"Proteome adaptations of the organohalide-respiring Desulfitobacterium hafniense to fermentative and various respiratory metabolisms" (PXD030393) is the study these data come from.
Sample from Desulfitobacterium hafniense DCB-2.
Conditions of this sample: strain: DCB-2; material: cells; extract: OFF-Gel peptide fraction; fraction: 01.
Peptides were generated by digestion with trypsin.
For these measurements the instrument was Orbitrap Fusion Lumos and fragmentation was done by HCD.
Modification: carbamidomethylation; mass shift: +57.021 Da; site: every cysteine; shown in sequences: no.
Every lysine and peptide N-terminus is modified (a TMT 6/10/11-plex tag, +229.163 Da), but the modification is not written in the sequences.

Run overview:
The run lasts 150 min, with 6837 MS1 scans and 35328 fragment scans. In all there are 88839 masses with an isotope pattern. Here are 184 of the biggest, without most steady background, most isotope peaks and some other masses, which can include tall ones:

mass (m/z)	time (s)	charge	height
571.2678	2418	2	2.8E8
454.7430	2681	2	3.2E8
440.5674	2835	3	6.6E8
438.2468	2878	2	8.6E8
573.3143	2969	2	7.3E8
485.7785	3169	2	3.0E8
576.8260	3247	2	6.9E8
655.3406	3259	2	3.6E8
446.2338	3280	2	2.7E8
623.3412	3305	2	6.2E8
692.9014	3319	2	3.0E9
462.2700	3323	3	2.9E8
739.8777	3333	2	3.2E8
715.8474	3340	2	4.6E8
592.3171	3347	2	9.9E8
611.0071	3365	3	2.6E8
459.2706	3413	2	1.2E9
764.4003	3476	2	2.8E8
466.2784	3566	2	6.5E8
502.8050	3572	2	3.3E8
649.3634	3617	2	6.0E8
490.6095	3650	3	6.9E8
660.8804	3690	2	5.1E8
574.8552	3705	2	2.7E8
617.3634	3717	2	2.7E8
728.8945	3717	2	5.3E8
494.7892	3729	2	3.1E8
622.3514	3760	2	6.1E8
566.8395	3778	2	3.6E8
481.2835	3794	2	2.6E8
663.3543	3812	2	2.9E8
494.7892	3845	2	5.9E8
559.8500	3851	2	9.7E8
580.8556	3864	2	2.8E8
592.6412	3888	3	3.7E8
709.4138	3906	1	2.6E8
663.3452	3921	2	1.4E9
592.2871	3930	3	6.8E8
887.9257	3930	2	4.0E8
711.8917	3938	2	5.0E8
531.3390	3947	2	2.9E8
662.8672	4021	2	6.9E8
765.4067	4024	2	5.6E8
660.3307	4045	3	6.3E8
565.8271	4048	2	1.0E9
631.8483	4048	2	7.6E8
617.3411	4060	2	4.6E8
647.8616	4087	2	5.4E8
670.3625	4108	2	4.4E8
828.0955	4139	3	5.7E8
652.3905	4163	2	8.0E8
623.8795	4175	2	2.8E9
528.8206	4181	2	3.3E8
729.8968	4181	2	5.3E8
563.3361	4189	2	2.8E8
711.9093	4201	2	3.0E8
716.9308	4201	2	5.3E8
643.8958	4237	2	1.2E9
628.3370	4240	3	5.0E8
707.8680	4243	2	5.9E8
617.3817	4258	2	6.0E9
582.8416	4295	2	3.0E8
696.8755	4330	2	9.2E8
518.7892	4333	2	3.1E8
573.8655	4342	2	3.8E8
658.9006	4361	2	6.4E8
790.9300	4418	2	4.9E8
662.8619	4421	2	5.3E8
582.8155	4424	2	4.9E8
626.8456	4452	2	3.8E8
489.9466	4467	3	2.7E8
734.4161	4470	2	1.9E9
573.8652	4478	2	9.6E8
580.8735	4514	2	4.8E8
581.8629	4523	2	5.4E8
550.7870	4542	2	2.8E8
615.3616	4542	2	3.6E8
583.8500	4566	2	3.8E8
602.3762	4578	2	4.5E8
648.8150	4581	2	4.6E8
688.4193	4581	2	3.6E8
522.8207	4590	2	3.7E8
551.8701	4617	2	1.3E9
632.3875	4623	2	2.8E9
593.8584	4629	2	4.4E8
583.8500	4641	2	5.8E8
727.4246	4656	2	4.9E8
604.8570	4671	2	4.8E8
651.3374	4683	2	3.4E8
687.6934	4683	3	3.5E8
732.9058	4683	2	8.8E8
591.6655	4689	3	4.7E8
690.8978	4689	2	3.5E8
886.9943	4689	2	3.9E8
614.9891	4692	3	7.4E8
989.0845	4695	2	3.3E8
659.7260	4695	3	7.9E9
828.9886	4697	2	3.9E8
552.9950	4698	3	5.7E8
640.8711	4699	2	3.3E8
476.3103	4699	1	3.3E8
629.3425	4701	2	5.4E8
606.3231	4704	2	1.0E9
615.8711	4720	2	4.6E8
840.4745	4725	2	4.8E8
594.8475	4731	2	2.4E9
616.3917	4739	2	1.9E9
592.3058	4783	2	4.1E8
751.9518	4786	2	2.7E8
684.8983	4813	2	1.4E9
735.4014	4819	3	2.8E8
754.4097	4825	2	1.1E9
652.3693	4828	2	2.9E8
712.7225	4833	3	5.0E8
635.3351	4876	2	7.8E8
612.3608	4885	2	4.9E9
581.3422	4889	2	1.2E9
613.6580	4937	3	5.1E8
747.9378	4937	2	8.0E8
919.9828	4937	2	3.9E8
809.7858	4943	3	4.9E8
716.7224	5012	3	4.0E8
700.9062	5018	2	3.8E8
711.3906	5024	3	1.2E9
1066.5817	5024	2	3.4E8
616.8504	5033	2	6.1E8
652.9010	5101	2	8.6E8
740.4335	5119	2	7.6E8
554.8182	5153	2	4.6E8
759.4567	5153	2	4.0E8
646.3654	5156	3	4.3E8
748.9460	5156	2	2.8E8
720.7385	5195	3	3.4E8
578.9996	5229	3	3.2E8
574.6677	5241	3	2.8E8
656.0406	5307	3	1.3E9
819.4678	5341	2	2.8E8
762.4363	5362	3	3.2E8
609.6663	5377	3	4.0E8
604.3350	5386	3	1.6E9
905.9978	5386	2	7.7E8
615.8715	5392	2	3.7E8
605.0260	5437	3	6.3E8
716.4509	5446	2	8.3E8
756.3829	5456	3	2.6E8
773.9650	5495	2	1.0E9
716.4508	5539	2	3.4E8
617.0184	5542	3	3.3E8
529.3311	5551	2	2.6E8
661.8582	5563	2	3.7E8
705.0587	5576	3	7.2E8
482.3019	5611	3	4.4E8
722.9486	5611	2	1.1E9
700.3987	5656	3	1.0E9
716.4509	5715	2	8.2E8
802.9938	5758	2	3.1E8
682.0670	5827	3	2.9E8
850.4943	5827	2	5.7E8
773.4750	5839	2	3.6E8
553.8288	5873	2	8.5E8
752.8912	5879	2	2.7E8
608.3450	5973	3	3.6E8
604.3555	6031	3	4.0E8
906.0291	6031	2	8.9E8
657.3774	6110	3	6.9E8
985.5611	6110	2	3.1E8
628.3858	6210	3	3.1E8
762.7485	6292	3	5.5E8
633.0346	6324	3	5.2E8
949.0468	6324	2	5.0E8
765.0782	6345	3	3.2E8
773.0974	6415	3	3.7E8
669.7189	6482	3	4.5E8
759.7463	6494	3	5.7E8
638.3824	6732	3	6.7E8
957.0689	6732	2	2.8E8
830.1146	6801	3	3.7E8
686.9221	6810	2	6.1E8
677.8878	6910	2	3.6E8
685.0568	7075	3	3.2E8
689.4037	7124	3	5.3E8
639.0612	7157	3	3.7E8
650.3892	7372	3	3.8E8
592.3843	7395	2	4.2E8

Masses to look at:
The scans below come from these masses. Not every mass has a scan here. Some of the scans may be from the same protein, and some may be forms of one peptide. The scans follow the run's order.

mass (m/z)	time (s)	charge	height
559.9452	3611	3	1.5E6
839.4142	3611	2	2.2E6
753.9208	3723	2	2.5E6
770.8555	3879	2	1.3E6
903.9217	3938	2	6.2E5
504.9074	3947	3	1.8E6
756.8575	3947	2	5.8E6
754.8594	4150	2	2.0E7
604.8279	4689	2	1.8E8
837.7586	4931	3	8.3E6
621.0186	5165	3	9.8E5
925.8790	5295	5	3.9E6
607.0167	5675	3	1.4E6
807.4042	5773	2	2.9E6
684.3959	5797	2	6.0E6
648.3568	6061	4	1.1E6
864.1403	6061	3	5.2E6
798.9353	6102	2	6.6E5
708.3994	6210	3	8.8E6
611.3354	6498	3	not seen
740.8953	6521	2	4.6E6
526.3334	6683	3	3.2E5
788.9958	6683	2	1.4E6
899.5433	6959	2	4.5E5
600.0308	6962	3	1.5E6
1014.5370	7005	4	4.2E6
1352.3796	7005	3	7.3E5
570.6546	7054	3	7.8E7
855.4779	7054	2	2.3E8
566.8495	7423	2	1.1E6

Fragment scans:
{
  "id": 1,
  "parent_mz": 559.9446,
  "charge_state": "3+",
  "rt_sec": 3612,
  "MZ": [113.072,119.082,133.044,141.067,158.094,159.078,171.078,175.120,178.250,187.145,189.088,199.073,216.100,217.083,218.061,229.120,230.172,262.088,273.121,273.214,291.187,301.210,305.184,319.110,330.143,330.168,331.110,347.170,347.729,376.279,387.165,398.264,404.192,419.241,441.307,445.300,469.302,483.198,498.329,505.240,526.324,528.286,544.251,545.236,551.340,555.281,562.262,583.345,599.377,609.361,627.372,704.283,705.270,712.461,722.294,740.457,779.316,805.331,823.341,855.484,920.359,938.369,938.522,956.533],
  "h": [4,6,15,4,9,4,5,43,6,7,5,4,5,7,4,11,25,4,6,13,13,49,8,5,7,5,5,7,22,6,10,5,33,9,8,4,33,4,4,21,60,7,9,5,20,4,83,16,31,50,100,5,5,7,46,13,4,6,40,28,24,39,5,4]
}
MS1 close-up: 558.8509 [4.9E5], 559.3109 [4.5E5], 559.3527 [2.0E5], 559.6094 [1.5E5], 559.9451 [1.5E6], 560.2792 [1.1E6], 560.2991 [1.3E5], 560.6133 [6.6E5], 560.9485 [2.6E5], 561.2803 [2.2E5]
Leading candidate: APAGTLDTCGTGGDR
P(correct): 99%
Could also be: n/a
Protein: Anthranilate phosphoribosyltransferase (trpD, B8FVH5)
Ion assignments: imm(C(cam)) at 133.04, GT-H2O internal at 141.07, y1-NH3 at 158.09, GT internal at 159.08, y1 at 175.12, DT-CO internal at 189.09, DT-H2O internal at 199.07, GTG internal at 216.10, DT internal at 217.08, CG internal at 218.06, LD internal at 229.12, tag ion at 230.17, TC internal at 262.09, y2-NH3 at 273.12, a1 at 273.21, b1 at 301.21, TCG internal at 319.11, y3-NH3 at 330.14, TLD internal at 330.17, y3 at 347.17, y4-NH3 at 387.17, b2 at 398.26, y4 at 404.19, a3 at 441.31, b3 at 469.30, a4 at 498.33, y5 at 505.24, b4 at 526.32, y6-H2O at 544.25, y6-NH3 at 545.24, PAGTLD internal at 555.28, y6 at 562.26, a5 at 599.38, b5-H2O at 609.36, b5 at 627.37, y7-H2O at 704.28, y7-NH3 at 705.27, a6 at 712.46, y7 at 722.29, b6 at 740.46, y8-H2O at 805.33, y8 at 823.34, b7 at 855.48, y9-H2O at 920.36, y9 at 938.37, b8-H2O at 938.52, b8 at 956.53

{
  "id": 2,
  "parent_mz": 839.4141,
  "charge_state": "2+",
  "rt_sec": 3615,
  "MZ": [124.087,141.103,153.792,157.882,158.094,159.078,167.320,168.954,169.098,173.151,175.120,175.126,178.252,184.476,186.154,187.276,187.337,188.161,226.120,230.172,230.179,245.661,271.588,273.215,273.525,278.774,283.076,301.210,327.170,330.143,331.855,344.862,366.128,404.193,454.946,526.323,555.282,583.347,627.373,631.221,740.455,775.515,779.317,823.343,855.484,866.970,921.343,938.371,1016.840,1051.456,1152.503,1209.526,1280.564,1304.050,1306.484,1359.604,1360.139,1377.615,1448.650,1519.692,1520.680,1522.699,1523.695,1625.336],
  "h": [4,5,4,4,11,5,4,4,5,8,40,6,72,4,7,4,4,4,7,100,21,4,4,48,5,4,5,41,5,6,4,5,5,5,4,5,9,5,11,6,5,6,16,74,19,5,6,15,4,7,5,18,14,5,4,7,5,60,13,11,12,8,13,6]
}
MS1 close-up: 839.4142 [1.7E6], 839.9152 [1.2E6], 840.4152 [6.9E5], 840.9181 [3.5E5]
The same neutral mass as scan 1, at another charge and at about the same time. Shared peaks include that scan's b4, b5, b6, b7, y1, y4, y8 and y9.
Leading candidate: APAGTLDTCGTGGDR
P(correct): 99%
Could also be: n/a
Protein: Anthranilate phosphoribosyltransferase (trpD, B8FVH5)
Ion assignments: PA-CO internal at 141.10, y1-NH3 at 158.09, GT internal at 159.08, PA internal at 169.10, y1 at 175.12, PAG internal at 226.12, tag ion at 230.17, a1 at 273.22, b1 at 301.21, PAGT internal at 327.17, y3-NH3 at 330.14, y4 at 404.19, b4 at 526.32, PAGTLD internal at 555.28, b5 at 627.37, b6 at 740.46, y8 at 823.34, b7 at 855.48, y9-NH3 at 921.34, y9 at 938.37, y10 at 1051.46, y11 at 1152.50, y12 at 1209.53, y13 at 1280.56, y14-H2O at 1359.60, y14 at 1377.62

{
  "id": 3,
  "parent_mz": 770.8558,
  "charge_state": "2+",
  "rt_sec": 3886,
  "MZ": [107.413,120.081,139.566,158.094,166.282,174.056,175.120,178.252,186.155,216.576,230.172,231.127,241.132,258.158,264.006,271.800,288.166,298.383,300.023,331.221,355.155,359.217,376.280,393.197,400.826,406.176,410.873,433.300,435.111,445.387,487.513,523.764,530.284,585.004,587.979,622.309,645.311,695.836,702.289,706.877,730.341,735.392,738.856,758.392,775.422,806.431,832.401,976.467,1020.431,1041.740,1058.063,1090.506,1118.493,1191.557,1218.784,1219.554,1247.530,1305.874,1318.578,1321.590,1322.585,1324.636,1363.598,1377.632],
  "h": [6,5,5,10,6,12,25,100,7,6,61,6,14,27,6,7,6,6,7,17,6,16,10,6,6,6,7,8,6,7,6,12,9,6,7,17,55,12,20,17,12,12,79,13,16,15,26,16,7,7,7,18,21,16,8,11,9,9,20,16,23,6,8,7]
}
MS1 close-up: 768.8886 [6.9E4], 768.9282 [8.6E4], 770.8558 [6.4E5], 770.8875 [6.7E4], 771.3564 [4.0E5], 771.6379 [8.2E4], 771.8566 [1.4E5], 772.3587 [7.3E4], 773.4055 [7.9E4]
Leading candidate: EGNDLW(diox)NEM(ox)R
P(correct): 90%
Could also be: n/a
Protein: ATP synthase subunit beta (atpD, B8FZ34)
Ion assignments: y1-NH3 at 158.09, y1 at 175.12, tag ion at 230.17, y2-CH4SO at 258.16, a1 at 331.22, b1 at 359.22, b3 at 530.28, b4 at 645.31, prec-CH4SO(2+) at 738.86, b5 at 758.39, y6-CH4SO at 832.40, b6 at 976.47, b7 at 1090.51, y9-CH4SO at 1118.49, a8 at 1191.56, b8 at 1219.55

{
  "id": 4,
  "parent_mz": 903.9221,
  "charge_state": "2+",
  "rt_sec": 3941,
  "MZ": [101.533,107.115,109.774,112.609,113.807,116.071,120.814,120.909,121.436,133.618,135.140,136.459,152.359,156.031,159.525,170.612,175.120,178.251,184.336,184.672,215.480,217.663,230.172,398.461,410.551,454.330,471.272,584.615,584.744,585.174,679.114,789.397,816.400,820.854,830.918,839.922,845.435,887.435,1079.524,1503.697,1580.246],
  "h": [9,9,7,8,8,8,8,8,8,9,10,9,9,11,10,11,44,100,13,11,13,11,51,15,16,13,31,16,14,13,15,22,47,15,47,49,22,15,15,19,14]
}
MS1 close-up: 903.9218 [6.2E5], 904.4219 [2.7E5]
Leading candidate: not identified

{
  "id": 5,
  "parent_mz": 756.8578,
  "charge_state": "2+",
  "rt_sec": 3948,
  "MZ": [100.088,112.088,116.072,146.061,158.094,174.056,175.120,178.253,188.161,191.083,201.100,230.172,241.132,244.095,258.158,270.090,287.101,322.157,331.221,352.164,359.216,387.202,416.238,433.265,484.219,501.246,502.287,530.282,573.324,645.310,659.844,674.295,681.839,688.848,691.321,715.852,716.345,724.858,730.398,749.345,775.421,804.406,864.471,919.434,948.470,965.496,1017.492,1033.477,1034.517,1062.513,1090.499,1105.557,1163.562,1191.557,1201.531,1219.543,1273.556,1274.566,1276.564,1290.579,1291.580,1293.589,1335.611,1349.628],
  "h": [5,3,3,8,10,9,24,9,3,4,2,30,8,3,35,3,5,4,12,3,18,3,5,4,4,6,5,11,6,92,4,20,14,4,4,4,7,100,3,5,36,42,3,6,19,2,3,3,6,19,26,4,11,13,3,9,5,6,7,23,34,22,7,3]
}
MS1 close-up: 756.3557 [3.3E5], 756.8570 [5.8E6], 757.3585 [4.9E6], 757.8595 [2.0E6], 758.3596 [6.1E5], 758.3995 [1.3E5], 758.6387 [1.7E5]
Compared with scan 3, the neutral mass is about 28.00 Da lighter. Shared peaks include scan 3's b1, b3, b4 and y1. Shifted by that mass: scan 3's b6 to 948.47, b7 to 1062.51, b8 to 1191.56.
Leading candidate: EGNDLW(kyn)NEM(ox)R
P(correct): 90%
Could also be: n/a
Protein: ATP synthase subunit beta (atpD, B8FZ34)
Ion assignments: imm(R-NH3) at 112.09, y1-NH3 at 158.09, y1 at 175.12, tag ion at 230.17, y2-CH4SO at 258.16, GND internal at 287.10, y2 at 322.16, a1 at 331.22, b1 at 359.22, y3-CH4SO at 387.20, b2 at 416.24, y4-CH4SO at 501.25, a3 at 502.29, b3 at 530.28, b4 at 645.31, y5-CH4SO at 691.32, prec-CH4SO(2+) at 724.86, y6-CH4SO at 804.41, y7-CH4SO at 919.43, b6 at 948.47, y8-CH4SO at 1033.48, a7 at 1034.52, b7 at 1062.51, y9-CH4SO at 1090.50, a8 at 1163.56, b8 at 1191.56

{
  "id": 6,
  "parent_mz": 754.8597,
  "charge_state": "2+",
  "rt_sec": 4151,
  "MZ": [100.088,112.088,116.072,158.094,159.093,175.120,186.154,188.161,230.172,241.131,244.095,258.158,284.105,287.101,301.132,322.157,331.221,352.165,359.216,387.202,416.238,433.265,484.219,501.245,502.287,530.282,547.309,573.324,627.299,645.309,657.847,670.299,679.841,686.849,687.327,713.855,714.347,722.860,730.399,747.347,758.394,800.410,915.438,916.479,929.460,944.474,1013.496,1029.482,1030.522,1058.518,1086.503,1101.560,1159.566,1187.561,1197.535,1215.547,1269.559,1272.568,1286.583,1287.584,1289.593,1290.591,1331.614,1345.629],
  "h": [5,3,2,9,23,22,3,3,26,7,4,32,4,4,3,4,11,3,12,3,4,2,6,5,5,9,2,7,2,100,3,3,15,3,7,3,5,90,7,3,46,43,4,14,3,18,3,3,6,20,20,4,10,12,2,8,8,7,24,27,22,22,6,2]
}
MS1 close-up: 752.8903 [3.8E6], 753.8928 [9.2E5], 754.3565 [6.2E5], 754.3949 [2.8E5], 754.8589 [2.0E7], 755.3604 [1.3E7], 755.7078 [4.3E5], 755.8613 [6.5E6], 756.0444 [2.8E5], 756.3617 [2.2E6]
Relative to scan 5, the neutral mass is about 4.00 Da lighter. The peaks in common include scan 5's b1, b2, b3, b4, y1 and y2. Shifted by that mass: that scan's b6 to 944.47, b7 to 1058.52, b8 to 1187.56.
Leading candidate: EGNDLWNEM(ox)R
P(correct): 99%
Could also be: n/a
Protein: ATP synthase subunit beta (atpD, B8FZ34)
Ion assignments: imm(R-NH3) at 112.09, y1-NH3 at 158.09, imm(W) at 159.09, y1 at 175.12, tag ion at 230.17, y2-CH4SO at 258.16, GND internal at 287.10, y2 at 322.16, a1 at 331.22, b1 at 359.22, y3-CH4SO at 387.20, b2 at 416.24, y4-CH4SO at 501.25, a3 at 502.29, b3 at 530.28, b4-H2O at 627.30, b4 at 645.31, y5-CH4SO at 687.33, prec-CH4SO(2+) at 722.86, a5 at 730.40, b5 at 758.39, y6-CH4SO at 800.41, y7-CH4SO at 915.44, a6 at 916.48, b6 at 944.47, y8-CH4SO at 1029.48, a7 at 1030.52, b7 at 1058.52, y9-CH4SO at 1086.50, a8 at 1159.57, b8 at 1187.56

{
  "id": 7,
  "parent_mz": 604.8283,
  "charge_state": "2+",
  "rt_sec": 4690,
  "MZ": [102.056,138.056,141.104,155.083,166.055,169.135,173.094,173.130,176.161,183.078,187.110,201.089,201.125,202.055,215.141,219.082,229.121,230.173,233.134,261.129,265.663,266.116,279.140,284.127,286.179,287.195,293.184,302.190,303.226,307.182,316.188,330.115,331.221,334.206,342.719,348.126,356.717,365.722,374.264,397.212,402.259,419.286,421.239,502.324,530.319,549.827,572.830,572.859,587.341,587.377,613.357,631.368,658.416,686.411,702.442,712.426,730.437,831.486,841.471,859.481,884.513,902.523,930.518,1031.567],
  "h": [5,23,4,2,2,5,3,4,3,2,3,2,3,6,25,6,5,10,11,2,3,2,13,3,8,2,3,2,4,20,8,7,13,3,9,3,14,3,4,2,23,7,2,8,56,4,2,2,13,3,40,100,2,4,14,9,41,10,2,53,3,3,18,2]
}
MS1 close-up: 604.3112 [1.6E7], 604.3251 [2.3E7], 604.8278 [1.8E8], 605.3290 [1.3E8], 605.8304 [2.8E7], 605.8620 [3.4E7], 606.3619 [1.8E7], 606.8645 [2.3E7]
Leading candidate: TAQTVEAM(ox)I
P(correct): 99%
Could also be: n/a
Protein: Pyridoxamine 5'-phosphate oxidase-related FMN-binding (Dhaf_0013, B8FXX7)
Ion assignments: imm(E) at 102.06, EA-CO internal at 173.09, TV-CO internal at 173.13, EA-H2O internal at 183.08, EA internal at 201.09, TV internal at 201.13, y2-CH4SO at 215.14, AM(ox) internal at 219.08, VE internal at 229.12, tag ion at 230.17, y2-H2O at 261.13, y2 at 279.14, y3-CH4SO at 286.18, a1 at 303.23, EAM(ox)-H2O internal at 330.12, b1 at 331.22, EAM(ox) internal at 348.13, a2 at 374.26, b2 at 402.26, a3 at 502.32, b3 at 530.32, prec-CH4SO(2+) at 572.83, b4-H2O at 613.36, b4 at 631.37, a5 at 702.44, b5-H2O at 712.43, b5 at 730.44, a6 at 831.49, b6-H2O at 841.47, b6 at 859.48, a7 at 902.52, b7 at 930.52

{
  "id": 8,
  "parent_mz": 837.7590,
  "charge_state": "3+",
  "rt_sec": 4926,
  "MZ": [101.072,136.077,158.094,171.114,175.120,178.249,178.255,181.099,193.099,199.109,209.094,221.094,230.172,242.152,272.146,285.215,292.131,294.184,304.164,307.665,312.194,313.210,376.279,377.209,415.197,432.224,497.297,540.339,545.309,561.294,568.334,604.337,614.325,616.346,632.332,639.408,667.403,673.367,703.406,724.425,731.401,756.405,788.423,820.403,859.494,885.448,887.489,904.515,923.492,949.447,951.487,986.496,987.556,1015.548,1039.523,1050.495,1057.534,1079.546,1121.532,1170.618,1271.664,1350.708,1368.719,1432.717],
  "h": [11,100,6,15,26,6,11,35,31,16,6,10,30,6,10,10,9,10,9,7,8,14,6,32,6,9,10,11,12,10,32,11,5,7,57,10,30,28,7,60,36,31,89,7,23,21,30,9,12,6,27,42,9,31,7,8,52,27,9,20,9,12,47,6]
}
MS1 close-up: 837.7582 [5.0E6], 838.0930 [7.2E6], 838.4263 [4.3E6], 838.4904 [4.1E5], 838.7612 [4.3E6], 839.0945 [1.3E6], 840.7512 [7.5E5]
Leading candidate: M(ox)PSAVGYQPTLATEM(ox)GALQER
P(correct): 99%
Could also be: n/a
Protein: ATP synthase subunit beta (atpD, B8FZ34)
Ion assignments: imm(Q) at 101.07, imm(Y) at 136.08, y1-NH3 at 158.09, AV internal at 171.11, y1 at 175.12, PT-H2O internal at 181.10, GY-CO internal at 193.10, PT internal at 199.11, GY internal at 221.09, tag ion at 230.17, LQ internal at 242.15, YQ internal at 292.13, PTL-H2O internal at 294.18, y2 at 304.16, PTL internal at 312.19, b1 at 377.21, y3-NH3 at 415.20, y3 at 432.22, b3-CH4SO at 497.30, y4 at 545.31, b3 at 561.29, b4-CH4SO at 568.33, a4 at 604.34, b4-H2O at 614.33, y5 at 616.35, b4 at 632.33, b5-CH4SO at 667.40, y6 at 673.37, a5 at 703.41, b6-CH4SO at 724.43, b5 at 731.40, y7-CH4SO at 756.41, b6 at 788.42, y7 at 820.40, y8-CH4SO at 885.45, b7-CH4SO at 887.49, a7 at 923.49, y8 at 949.45, b7 at 951.49, y9-CH4SO at 986.50, b8-CH4SO at 1015.55, y9 at 1050.50, y10-CH4SO at 1057.53, b8 at 1079.55, y10 at 1121.53, y11-CH4SO at 1170.62, y12-CH4SO at 1271.66, y13-CH4SO at 1368.72, y13 at 1432.72

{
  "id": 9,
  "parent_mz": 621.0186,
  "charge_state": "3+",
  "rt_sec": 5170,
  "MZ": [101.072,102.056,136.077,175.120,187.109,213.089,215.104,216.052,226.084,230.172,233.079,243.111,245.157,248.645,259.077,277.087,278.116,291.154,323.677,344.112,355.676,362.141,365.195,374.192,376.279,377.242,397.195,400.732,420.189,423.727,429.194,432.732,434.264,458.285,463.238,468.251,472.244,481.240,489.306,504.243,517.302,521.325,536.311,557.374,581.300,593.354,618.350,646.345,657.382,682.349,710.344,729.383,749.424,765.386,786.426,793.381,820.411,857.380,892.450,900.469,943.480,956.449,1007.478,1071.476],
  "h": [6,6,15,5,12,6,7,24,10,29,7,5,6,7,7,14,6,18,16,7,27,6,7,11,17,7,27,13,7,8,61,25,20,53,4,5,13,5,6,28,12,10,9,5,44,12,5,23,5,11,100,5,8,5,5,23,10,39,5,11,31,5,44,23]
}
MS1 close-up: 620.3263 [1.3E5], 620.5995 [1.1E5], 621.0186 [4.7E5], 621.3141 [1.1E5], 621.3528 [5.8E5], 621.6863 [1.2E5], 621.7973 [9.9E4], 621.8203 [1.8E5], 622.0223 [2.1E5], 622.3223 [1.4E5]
Leading candidate: ELGQENVLGGVCK
P(correct): 90%
Could also be: n/a
Protein: 2-dehydropantoate 2-reductase (Dhaf_0294, B8G0U3)
Ion assignments: imm(Q) at 101.07, imm(E) at 102.06, tag ion at 230.17, y1 at 376.28, y2 at 536.31, y3-NH3 at 618.35, b4 at 657.38, y5 at 749.42, b5 at 786.43, b6 at 900.47

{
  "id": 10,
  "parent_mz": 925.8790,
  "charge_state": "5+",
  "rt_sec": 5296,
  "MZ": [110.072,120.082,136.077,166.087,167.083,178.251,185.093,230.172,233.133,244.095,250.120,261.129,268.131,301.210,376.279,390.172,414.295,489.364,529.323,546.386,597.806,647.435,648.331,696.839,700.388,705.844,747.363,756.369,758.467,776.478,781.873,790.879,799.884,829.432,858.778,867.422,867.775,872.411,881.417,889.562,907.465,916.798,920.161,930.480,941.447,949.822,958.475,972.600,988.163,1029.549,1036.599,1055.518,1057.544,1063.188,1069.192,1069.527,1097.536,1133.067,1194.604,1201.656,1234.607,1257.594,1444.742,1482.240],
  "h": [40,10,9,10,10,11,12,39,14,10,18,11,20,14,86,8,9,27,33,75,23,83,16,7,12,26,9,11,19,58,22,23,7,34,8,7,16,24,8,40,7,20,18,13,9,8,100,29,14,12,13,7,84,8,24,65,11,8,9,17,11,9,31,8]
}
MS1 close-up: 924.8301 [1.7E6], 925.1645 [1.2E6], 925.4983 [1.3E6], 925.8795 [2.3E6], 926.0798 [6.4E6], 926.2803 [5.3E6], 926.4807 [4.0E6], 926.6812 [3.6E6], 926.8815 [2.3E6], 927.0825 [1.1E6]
Leading candidate: AIDNGEEVHTDTSYPIHRPAPAFVDQDPSTVM(ox)LETGIK
P(correct): 99%
Could also be: n/a
Protein: ATP synthase subunit beta (atpD, B8FZ34)
Ion assignments: imm(H) at 110.07, imm(F) at 120.08, imm(Y) at 136.08, PS-H2O internal at 167.08, PS internal at 185.09, tag ion at 230.17, M(ox)L-CO internal at 233.13, DQ internal at 244.10, M(ox)L internal at 261.13, b1 at 301.21, y1 at 376.28, M(ox)LE internal at 390.17, b2 at 414.30, y2 at 489.36, b3 at 529.32, y3 at 546.39, b9(2+) at 597.81, y4 at 647.44, b10(2+) at 648.33, b11-H2O(2+) at 696.84, b5 at 700.39, b11(2+) at 705.84, b12-H2O(2+) at 747.36, b12(2+) at 756.37, y5-H2O at 758.47, y5 at 776.48, b13-H2O(2+) at 790.88, b13(2+) at 799.88, b6 at 829.43, b22(3+) at 867.78, b14-H2O(2+) at 872.41, b14(2+) at 881.42, y6 at 889.56, b23(3+) at 916.80, a7 at 930.48, b7-NH3 at 941.45, b24(3+) at 949.82, b7 at 958.48, y7-CH4SO at 972.60, b25(3+) at 988.16, a8 at 1029.55, y7 at 1036.60, b8 at 1057.54, b27(3+) at 1069.19, b27(3+) isotope at 1069.53, b18(2+) at 1133.07, b9 at 1194.60

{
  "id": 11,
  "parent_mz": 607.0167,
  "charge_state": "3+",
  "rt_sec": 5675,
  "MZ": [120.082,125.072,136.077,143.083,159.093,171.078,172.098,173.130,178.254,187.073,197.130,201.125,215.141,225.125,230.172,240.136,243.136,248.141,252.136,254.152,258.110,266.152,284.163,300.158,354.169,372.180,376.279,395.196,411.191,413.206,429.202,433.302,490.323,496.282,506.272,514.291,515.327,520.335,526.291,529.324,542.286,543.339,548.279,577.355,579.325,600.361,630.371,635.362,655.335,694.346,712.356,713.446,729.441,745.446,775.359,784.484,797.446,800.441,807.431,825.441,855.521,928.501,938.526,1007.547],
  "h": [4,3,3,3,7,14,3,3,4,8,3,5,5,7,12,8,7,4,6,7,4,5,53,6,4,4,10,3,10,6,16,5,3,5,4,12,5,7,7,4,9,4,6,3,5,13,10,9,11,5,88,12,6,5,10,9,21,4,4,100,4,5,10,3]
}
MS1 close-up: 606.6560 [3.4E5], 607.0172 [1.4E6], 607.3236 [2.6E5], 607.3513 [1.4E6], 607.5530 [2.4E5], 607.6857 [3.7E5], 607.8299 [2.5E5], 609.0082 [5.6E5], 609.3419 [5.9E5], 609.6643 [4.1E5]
Leading candidate: EGIALAAESLDSGK
P(correct): 90%
Could also be: n/a
Protein: Anthranilate phosphoribosyltransferase (trpD, B8FVH5)
Ion assignments: tag ion at 230.17, y1 at 376.28, y2 at 433.30, y3 at 520.34, b3 at 529.32, b4 at 600.36, y4 at 635.36, b5 at 713.45, b6 at 784.48, b7 at 855.52

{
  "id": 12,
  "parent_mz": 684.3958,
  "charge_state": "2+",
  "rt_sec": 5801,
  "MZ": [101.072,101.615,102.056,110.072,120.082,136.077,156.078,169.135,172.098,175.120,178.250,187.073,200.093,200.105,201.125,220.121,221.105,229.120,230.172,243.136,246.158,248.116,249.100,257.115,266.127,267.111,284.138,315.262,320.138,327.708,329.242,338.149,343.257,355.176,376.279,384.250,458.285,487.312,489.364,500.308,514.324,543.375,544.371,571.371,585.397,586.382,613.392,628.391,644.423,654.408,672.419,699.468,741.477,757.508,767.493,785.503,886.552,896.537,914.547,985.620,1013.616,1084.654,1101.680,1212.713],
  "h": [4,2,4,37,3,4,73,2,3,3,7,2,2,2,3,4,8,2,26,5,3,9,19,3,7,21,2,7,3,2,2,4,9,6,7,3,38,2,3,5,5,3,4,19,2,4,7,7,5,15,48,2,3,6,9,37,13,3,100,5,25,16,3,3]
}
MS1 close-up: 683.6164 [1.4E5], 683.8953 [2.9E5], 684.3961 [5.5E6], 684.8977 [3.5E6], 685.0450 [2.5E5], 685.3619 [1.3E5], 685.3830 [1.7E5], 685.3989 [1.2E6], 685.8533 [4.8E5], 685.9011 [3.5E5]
Leading candidate: IDLTLEVAQH
P(correct): 99%
Could also be: n/a
Protein: ATP synthase subunit beta (atpD, B8FZ34)
Ion assignments: imm(Q) at 101.07, imm(E) at 102.06, imm(H) at 110.07, y1 at 156.08, AQ internal at 200.11, DL-CO internal at 201.13, DL internal at 229.12, tag ion at 230.17, LE internal at 243.14, y2-H2O at 266.13, y2-NH3 at 267.11, y2 at 284.14, a1 at 315.26, y3-NH3 at 338.15, b1 at 343.26, y3 at 355.18, b2 at 458.29, a3 at 543.38, b3 at 571.37, a4 at 644.42, b4-H2O at 654.41, b4 at 672.42, a5 at 757.51, b5-H2O at 767.49, b5 at 785.50, a6 at 886.55, b6-H2O at 896.54, b6 at 914.55, a7 at 985.62, b7 at 1013.62, b8 at 1084.65, b9 at 1212.71

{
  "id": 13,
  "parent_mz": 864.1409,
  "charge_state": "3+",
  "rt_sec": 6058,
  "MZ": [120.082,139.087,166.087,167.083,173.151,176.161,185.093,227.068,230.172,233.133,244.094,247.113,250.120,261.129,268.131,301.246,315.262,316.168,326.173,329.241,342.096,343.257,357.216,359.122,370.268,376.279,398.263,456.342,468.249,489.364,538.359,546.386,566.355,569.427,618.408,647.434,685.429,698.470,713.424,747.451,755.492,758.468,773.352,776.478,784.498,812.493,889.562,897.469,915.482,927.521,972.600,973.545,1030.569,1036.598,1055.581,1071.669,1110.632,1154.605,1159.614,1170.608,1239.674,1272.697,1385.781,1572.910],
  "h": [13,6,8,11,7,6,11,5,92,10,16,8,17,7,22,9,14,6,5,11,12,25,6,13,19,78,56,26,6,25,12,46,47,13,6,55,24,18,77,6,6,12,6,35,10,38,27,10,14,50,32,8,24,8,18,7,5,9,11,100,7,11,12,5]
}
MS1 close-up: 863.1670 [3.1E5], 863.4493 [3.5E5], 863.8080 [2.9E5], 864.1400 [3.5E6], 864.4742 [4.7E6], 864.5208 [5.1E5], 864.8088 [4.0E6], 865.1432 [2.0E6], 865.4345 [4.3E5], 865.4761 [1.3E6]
Compared with scan 10, the neutral mass is about 2034.96 Da lighter. The peaks in common include scan 10's y1, y2, y3, y4, y5, y6 and y7.
Leading candidate: PAPAFVDQDPSTVM(ox)LETGIK
P(correct): 98%
Could also be: n/a
Protein: ATP synthase subunit beta (atpD, B8FZ34)
Ion assignments: imm(F) at 120.08, PS-H2O internal at 167.08, PS internal at 185.09, tag ion at 230.17, M(ox)L-CO internal at 233.13, DQ internal at 244.09, VM(ox) internal at 247.11, M(ox)L internal at 261.13, PAF internal at 316.17, DQD internal at 359.12, a2 at 370.27, y1 at 376.28, b2 at 398.26, y2 at 489.36, a4 at 538.36, y3 at 546.39, b4 at 566.36, y4 at 647.43, a5 at 685.43, b5 at 713.42, y5-H2O at 758.47, y5 at 776.48, a6 at 784.50, b6 at 812.49, y6 at 889.56, b7 at 927.52, y7-CH4SO at 972.60, y7 at 1036.60, b8 at 1055.58, y8-CH4SO at 1071.67, b9 at 1170.61

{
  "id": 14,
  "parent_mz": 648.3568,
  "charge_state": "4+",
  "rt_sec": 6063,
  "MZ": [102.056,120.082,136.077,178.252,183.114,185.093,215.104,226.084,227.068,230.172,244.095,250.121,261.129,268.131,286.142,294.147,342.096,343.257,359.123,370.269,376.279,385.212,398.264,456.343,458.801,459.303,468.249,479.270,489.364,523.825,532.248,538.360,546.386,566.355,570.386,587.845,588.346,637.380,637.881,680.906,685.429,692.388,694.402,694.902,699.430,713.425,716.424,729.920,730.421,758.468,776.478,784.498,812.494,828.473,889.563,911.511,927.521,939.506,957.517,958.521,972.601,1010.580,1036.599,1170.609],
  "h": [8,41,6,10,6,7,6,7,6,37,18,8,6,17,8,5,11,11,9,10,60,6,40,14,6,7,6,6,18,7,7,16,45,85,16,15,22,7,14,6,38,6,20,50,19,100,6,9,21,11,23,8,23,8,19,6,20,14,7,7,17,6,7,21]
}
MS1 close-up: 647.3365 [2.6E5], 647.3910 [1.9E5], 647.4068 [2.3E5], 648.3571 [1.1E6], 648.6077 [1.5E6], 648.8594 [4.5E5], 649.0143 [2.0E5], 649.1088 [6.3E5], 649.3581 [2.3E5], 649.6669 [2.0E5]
Same neutral mass as scan 13, at another charge and at about the same time. Recurring here: scan 13's b7, b9, y1, y2, y3, y5, y6 and y7.
Leading candidate: PAPAFVDQDPSTVM(ox)LETGIK
P(correct): 95%
Could also be: n/a
Protein: ATP synthase subunit beta (atpD, B8FZ34)
Ion assignments: imm(E) at 102.06, imm(F) at 120.08, PS internal at 185.09, VD internal at 215.10, tag ion at 230.17, DQ internal at 244.10, M(ox)L internal at 261.13, PST-H2O internal at 268.13, PST internal at 286.14, DQD internal at 359.12, a2 at 370.27, y1 at 376.28, PSTV internal at 385.21, b2 at 398.26, y2 at 489.36, PSTVM(ox) internal at 532.25, a4 at 538.36, y3 at 546.39, b4 at 566.36, a5 at 685.43, b5 at 713.43, y5-H2O at 758.47, y5 at 776.48, a6 at 784.50, b6 at 812.49, y6 at 889.56, b7 at 927.52, y15(2+) at 939.51, y7-CH4SO at 972.60, y7 at 1036.60, b9 at 1170.61

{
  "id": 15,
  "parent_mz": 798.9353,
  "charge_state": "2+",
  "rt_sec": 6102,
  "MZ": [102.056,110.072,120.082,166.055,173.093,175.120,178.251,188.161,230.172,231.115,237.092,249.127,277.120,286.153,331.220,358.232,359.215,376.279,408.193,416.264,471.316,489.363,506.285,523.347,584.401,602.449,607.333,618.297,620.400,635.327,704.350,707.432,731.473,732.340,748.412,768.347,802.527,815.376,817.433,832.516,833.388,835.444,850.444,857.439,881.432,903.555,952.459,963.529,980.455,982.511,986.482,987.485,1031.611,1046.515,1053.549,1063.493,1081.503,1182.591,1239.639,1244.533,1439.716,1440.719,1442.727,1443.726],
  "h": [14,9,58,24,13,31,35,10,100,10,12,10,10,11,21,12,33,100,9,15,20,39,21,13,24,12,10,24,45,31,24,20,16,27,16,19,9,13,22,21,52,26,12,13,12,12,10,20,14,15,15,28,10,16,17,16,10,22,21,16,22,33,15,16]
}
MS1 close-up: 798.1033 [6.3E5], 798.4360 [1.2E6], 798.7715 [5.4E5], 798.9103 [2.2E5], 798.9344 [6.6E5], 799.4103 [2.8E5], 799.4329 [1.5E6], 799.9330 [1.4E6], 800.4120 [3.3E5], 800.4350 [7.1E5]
Leading candidate: QLIFTAQTVEAM(ox)
P(correct): 99%
Could also be: n/a
Protein: Pyridoxamine 5'-phosphate oxidase-related FMN-binding (Dhaf_0013, B8FXX7)
Ion assignments: imm(E) at 102.06, imm(F) at 120.08, y1 at 166.06, y2-CH4SO at 173.09, tag ion at 230.17, y2 at 237.09, b1 at 358.23, b2 at 471.32, b3 at 584.40, b4 at 731.47, b5 at 832.52, b6 at 903.56, b7 at 1031.61, y11 at 1239.64

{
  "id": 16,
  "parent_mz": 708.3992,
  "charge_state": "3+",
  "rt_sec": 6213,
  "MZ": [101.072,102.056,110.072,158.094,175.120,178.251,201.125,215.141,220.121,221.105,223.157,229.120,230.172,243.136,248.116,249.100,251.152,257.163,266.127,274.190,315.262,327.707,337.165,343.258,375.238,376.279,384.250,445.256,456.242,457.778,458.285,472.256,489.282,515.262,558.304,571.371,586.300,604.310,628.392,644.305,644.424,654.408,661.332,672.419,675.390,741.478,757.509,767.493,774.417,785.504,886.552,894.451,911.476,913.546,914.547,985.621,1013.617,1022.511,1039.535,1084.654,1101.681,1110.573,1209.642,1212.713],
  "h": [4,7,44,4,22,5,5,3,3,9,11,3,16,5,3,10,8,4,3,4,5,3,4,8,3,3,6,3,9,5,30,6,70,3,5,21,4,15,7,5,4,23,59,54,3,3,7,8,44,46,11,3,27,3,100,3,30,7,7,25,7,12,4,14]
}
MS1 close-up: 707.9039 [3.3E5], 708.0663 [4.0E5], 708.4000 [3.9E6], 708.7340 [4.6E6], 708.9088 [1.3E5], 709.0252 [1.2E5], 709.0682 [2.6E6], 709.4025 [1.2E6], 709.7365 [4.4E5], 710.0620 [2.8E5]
Compared with scan 12, this peptide measures about 755.40 Da heavier. Shared peaks include that scan's b2, b3, b4, b5, b6, b7, b8 and b9. Moved by the same mass: scan 12's y1 to 911.48 (y8 here), y2 to 1039.54 (y9 here), y3 to 1110.57 (y10 here).
Leading candidate: IDLTLEVAQHLGN(deam)NTVR
P(correct): 98%
Could also be: n/a
Protein: ATP synthase subunit beta (atpD, B8FZ34)
Ion assignments: imm(Q) at 101.07, imm(E) at 102.06, imm(H) at 110.07, y1-NH3 at 158.09, y1 at 175.12, TV internal at 201.13, LT internal at 215.14, HL-CO internal at 223.16, DL internal at 229.12, tag ion at 230.17, LE internal at 243.14, HL internal at 251.15, y2-NH3 at 257.16, QH internal at 266.13, y2 at 274.19, a1 at 315.26, AQH internal at 337.17, b1 at 343.26, y3 at 375.24, y8(2+) at 456.24, b2 at 458.29, y4-NH3 at 472.26, y4 at 489.28, b3 at 571.37, y5-H2O at 586.30, y5 at 604.31, y6-NH3 at 644.31, a4 at 644.42, b4-H2O at 654.41, y6 at 661.33, b4 at 672.42, b10(2+) at 675.39, a5 at 757.51, b5-H2O at 767.49, y7 at 774.42, b5 at 785.50, a6 at 886.55, y8-NH3 at 894.45, y8 at 911.48, b6 at 914.55, a7 at 985.62, b7 at 1013.62, y9-NH3 at 1022.51, y9 at 1039.54, b8 at 1084.65, y10 at 1110.57, y11 at 1209.64, b9 at 1212.71

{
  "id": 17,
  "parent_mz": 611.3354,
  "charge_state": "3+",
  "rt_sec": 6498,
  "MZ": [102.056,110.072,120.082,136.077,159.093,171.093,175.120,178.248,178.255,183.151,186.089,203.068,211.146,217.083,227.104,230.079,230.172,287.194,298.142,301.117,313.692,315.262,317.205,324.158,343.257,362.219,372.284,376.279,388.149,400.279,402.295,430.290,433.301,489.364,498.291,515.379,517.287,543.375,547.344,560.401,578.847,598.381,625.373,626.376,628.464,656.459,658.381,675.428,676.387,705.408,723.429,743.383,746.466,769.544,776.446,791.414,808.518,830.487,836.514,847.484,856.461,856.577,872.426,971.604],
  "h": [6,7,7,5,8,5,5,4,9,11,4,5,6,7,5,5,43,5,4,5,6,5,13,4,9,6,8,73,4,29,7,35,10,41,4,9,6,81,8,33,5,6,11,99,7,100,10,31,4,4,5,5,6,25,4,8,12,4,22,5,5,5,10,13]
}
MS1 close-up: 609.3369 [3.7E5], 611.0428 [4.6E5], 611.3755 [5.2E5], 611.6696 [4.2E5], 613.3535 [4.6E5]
Leading candidate: GETPEEIAAFAQALR
P(correct): 90%
Could also be: n/a
Protein: Anthranilate phosphoribosyltransferase (trpD, B8FVH5)
Ion assignments: imm(E) at 102.06, imm(F) at 120.08, y1 at 175.12, tag ion at 230.17, b1 at 287.19, b3 at 517.29, y6 at 705.41, b5 at 743.38, y7 at 776.45, y8 at 847.48, b6 at 872.43

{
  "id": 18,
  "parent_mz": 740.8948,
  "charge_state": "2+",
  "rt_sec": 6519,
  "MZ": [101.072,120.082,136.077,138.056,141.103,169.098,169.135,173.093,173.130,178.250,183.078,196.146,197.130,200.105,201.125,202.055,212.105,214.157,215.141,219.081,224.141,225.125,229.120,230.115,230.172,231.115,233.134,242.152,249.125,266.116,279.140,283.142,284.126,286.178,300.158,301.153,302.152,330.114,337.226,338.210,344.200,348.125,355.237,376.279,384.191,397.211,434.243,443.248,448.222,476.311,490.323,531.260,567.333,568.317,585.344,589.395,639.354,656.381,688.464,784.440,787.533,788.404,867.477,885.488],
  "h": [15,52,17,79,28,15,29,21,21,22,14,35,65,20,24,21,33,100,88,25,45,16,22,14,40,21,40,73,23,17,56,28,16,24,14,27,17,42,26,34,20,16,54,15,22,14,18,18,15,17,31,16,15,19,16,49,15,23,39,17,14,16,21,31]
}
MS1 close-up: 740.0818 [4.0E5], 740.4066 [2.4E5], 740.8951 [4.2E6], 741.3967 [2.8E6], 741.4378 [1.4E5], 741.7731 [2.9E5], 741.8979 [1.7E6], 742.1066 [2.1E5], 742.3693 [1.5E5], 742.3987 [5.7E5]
Leading candidate: unknown

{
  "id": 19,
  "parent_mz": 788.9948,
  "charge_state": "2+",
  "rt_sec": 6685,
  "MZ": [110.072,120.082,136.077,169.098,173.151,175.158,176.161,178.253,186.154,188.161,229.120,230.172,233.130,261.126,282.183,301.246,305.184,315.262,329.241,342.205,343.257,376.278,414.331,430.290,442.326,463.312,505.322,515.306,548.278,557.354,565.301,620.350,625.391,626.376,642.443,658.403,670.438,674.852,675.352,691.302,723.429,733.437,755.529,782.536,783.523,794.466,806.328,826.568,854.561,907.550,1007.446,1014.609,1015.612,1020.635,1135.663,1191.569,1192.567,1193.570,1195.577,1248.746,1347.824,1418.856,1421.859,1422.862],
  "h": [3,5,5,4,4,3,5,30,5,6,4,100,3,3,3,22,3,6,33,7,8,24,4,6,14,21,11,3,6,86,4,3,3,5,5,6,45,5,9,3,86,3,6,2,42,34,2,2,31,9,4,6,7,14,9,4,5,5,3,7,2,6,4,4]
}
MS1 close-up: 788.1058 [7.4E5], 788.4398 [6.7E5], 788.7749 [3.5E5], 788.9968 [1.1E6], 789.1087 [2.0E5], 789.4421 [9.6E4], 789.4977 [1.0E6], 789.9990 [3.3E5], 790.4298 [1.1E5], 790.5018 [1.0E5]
Leading candidate: VIDLLAPYSK
P(correct): 99%
Could also be: n/a
Protein: ATP synthase subunit beta (atpD, B8FZ34)
Ion assignments: imm(Y) at 136.08, AP internal at 169.10, ID internal at 229.12, tag ion at 230.17, PY-CO internal at 233.13, PY internal at 261.13, LAP internal at 282.18, a1 at 301.25, b1 at 329.24, IDL internal at 342.21, y1 at 376.28, a2 at 414.33, b2 at 442.33, y2 at 463.31, b3 at 557.35, y3 at 626.38, a4 at 642.44, b4 at 670.44, y4 at 723.43, a5 at 755.53, b5 at 783.52, y5 at 794.47, a6 at 826.57, b6 at 854.56, y6 at 907.55, y7 at 1020.64, y8 at 1135.66, y9 at 1248.75

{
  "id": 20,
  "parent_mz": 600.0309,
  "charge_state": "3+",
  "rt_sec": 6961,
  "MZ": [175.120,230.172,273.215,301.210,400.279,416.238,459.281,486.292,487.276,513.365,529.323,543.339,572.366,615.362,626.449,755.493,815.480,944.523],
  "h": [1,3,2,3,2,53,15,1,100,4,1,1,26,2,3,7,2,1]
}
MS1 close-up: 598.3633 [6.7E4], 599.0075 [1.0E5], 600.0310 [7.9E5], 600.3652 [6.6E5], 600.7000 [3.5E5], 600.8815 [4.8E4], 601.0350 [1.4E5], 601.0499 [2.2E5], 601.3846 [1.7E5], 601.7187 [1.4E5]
Leading candidate: GLLLEVESLQGAAIR
P(correct): 90%
Could also be: n/a
Protein: 2-dehydropantoate 2-reductase (Dhaf_0294, B8G0U3)
Ion assignments: y1 at 175.12, tag ion at 230.17, b2 at 400.28, b3 at 513.37, y6 at 615.36, b4 at 626.45, b5 at 755.49, y8 at 815.48, y9 at 944.52

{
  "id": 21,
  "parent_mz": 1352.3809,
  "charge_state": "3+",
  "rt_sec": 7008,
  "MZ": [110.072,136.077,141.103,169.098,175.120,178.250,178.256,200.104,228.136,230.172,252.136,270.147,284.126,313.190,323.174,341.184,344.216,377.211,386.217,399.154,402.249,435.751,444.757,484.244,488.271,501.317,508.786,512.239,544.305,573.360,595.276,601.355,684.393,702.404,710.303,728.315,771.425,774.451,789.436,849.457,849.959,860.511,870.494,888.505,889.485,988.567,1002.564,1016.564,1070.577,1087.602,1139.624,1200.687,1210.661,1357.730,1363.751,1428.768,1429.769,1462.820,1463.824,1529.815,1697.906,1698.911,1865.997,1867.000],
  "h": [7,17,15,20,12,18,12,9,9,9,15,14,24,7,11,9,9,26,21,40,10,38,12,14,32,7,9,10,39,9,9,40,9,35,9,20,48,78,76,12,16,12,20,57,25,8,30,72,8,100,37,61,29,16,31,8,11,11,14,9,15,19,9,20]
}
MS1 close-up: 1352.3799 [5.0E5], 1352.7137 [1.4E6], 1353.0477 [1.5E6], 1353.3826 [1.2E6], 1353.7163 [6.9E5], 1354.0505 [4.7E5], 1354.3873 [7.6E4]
Leading candidate: NGSITSVQAIYVPADDLTDPAPATAFAHLDATTVLNR
P(correct): 99%
Could also be: n/a
Protein: ATP synthase subunit beta (atpD, B8FZ34)
Ion assignments: imm(H) at 110.07, imm(Y) at 136.08, PA-CO internal at 141.10, PA internal at 169.10, y1 at 175.12, QA internal at 200.10, VQ internal at 228.14, tag ion at 230.17, PAT-H2O internal at 252.14, PAT internal at 270.15, PAD internal at 284.13, QAI internal at 313.19, APAT internal at 341.18, b1 at 344.22, PADD internal at 399.15, y3 at 402.25, b3 at 488.27, y4 at 501.32, PADDL internal at 512.24, a4 at 573.36, b4 at 601.36, b5-H2O at 684.39, b5 at 702.40, b6-H2O at 771.43, y7 at 774.45, b6 at 789.44, y16(2+) at 849.46, y16(2+) isotope at 849.96, a7 at 860.51, b7-H2O at 870.49, b7 at 888.51, y8 at 889.49, a8 at 988.57, y9 at 1002.56, b8 at 1016.56, b9-NH3 at 1070.58, b9 at 1087.60, y10 at 1139.62, b10 at 1200.69, y11 at 1210.66, y12 at 1357.73, b11 at 1363.75, y13 at 1428.77, y13 isotope at 1429.77, b12 at 1462.82, b12 isotope at 1463.82, y14 at 1529.82, y16 at 1697.91, y16 isotope at 1698.91, y18 at 1866.00

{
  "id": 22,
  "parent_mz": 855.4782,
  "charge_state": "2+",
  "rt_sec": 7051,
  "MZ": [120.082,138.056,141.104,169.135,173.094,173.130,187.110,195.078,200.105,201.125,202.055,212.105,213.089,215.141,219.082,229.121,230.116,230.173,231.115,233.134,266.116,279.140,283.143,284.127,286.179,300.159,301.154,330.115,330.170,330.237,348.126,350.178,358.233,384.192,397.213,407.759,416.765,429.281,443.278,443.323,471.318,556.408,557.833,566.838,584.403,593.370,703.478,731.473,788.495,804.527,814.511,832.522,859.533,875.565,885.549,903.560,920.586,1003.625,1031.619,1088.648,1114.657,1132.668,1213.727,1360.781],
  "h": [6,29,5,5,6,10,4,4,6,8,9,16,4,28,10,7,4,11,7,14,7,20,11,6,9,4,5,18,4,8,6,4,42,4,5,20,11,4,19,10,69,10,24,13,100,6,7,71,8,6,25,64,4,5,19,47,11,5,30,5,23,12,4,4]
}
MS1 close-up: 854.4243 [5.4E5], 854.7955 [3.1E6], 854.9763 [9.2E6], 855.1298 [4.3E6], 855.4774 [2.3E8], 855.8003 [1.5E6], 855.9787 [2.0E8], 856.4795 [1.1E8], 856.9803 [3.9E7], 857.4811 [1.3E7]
Against scan 15, this peptide measures about 113.09 Da heavier. Shared peaks include scan 15's b1, b2, b3, b4, b5, b6 and b7. Moved by the same mass: that scan's y1 to 279.14 (y2 here), y2 to 350.18 (y3 here).
Leading candidate: QLIFTAQTVEAM(ox)I
P(correct): 99%
Could also be: n/a
Protein: Pyridoxamine 5'-phosphate oxidase-related FMN-binding (Dhaf_0013, B8FXX7)
Ion assignments: imm(F) at 120.08, TA internal at 173.09, TV-CO internal at 173.13, AQ internal at 200.11, TV internal at 201.13, QT-H2O internal at 212.11, y2-CH4SO at 215.14, AM(ox) internal at 219.08, VE internal at 229.12, QT internal at 230.12, tag ion at 230.17, y2 at 279.14, TAQ-H2O internal at 283.14, y3-CH4SO at 286.18, VEA internal at 300.16, TAQ internal at 301.15, EAM(ox)-H2O internal at 330.12, TVE internal at 330.17, a1 at 330.24, EAM(ox) internal at 348.13, y3 at 350.18, b1 at 358.23, a2 at 443.32, b2 at 471.32, a3 at 556.41, b3 at 584.40, a4 at 703.48, b4 at 731.47, a5 at 804.53, b5-H2O at 814.51, b5 at 832.52, a6 at 875.57, b6-H2O at 885.55, b6 at 903.56, a7 at 1003.63, b7 at 1031.62, b8-H2O at 1114.66, b8 at 1132.67, b9-H2O at 1213.73, b10 at 1360.78

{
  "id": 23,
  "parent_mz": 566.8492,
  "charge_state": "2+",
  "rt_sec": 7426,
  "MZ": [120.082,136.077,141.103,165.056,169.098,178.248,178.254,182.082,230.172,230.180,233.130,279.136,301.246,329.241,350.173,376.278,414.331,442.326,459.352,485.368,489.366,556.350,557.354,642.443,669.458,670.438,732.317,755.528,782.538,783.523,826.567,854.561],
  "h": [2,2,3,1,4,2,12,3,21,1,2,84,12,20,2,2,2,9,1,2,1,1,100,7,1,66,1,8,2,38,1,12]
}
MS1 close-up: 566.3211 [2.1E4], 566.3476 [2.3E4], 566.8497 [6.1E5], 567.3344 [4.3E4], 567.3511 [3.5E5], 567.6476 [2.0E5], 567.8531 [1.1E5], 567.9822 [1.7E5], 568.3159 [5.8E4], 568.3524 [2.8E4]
Relative to scan 19, the neutral mass is about 444.29 Da lighter. The peaks in common include that scan's b1, b2, b3, b4, b5 and b6. Shifted by that mass: scan 19's y3 to 182.08 (y1 here), y4 to 279.14 (y2 here), y5 to 350.17 (y3 here).
Leading candidate: VIDLLAPY
P(correct): 99%
Could also be: n/a
Protein: ATP synthase subunit beta (atpD, B8FZ34)
Ion assignments: imm(Y) at 136.08, AP-CO internal at 141.10, AP internal at 169.10, y1 at 182.08, tag ion at 230.17, y2 at 279.14, a1 at 301.25, b1 at 329.24, y3 at 350.17, a2 at 414.33, b2 at 442.33, b3 at 557.35, a4 at 642.44, b4 at 670.44, a5 at 755.53, b5 at 783.52, a6 at 826.57, b6 at 854.56

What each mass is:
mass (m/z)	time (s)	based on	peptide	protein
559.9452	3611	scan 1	APAGTLDTCGTGGDR	trpD
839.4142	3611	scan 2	APAGTLDTCGTGGDR	trpD
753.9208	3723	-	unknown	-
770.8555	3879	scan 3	EGNDLW(diox)NEM(ox)R	atpD
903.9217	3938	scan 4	unknown	-
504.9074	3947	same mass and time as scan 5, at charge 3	EGNDLW(kyn)NEM(ox)R	atpD
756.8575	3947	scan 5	EGNDLW(kyn)NEM(ox)R	atpD
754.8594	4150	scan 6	EGNDLWNEM(ox)R	atpD
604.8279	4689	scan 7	TAQTVEAM(ox)I	Pyridoxamine 5'-phosphate oxidase-related FMN-binding (B8FXX7)
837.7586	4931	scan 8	M(ox)PSAVGYQPTLATEM(ox)GALQER	atpD
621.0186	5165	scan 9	ELGQENVLGGVCK	2-dehydropantoate 2-reductase (B8G0U3)
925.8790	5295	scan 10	AIDNGEEVHTDTSYPIHRPAPAFVDQDPSTVM(ox)LETGIK	atpD
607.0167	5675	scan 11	EGIALAAESLDSGK	trpD
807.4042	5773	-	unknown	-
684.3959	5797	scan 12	IDLTLEVAQH	atpD
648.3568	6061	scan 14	PAPAFVDQDPSTVM(ox)LETGIK	atpD
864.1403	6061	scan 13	PAPAFVDQDPSTVM(ox)LETGIK	atpD
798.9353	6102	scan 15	QLIFTAQTVEAM(ox)	Pyridoxamine 5'-phosphate oxidase-related FMN-binding (B8FXX7)
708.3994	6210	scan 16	IDLTLEVAQHLGN(deam)NTVR	atpD
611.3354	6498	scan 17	GETPEEIAAFAQALR	trpD
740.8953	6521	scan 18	unknown	-
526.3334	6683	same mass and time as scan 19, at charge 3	VIDLLAPYSK	atpD
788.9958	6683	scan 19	VIDLLAPYSK	atpD
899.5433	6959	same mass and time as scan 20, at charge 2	GLLLEVESLQGAAIR	2-dehydropantoate 2-reductase (B8G0U3)
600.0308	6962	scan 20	GLLLEVESLQGAAIR	2-dehydropantoate 2-reductase (B8G0U3)
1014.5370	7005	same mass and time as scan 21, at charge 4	NGSITSVQAIYVPADDLTDPAPATAFAHLDATTVLNR	atpD
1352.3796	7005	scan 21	NGSITSVQAIYVPADDLTDPAPATAFAHLDATTVLNR	atpD
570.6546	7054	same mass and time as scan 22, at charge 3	QLIFTAQTVEAM(ox)I	Pyridoxamine 5'-phosphate oxidase-related FMN-binding (B8FXX7)
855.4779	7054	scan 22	QLIFTAQTVEAM(ox)I	Pyridoxamine 5'-phosphate oxidase-related FMN-binding (B8FXX7)
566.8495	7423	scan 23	VIDLLAPY	atpD

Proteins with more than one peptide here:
- Scans 1, 2, 11 and 17: 3 peptides of Anthranilate phosphoribosyltransferase (trpD, B8FVH5). These scans cover residues 51-65, 73-87 and 311-324 of its 336 residues.
- Scans 3, 5, 6, 8, 10, 12, 13, 14, 16, 19, 21 and 23: 9 peptides of ATP synthase subunit beta (atpD, B8FZ34). These scans cover residues 39-55, 97-144, 188-197, 265-285 and 291-327 of its 465 residues.
- Scans 7, 15 and 22: 3 peptides of Pyridoxamine 5'-phosphate oxidase-related FMN-binding (Dhaf_0013, B8FXX7). These scans cover residues 89-101 of its 101 residues.
- Scans 9 and 20: 2 peptides of 2-dehydropantoate 2-reductase (Dhaf_0294, B8G0U3). These scans cover residues 114-126 and 265-279 of its 307 residues.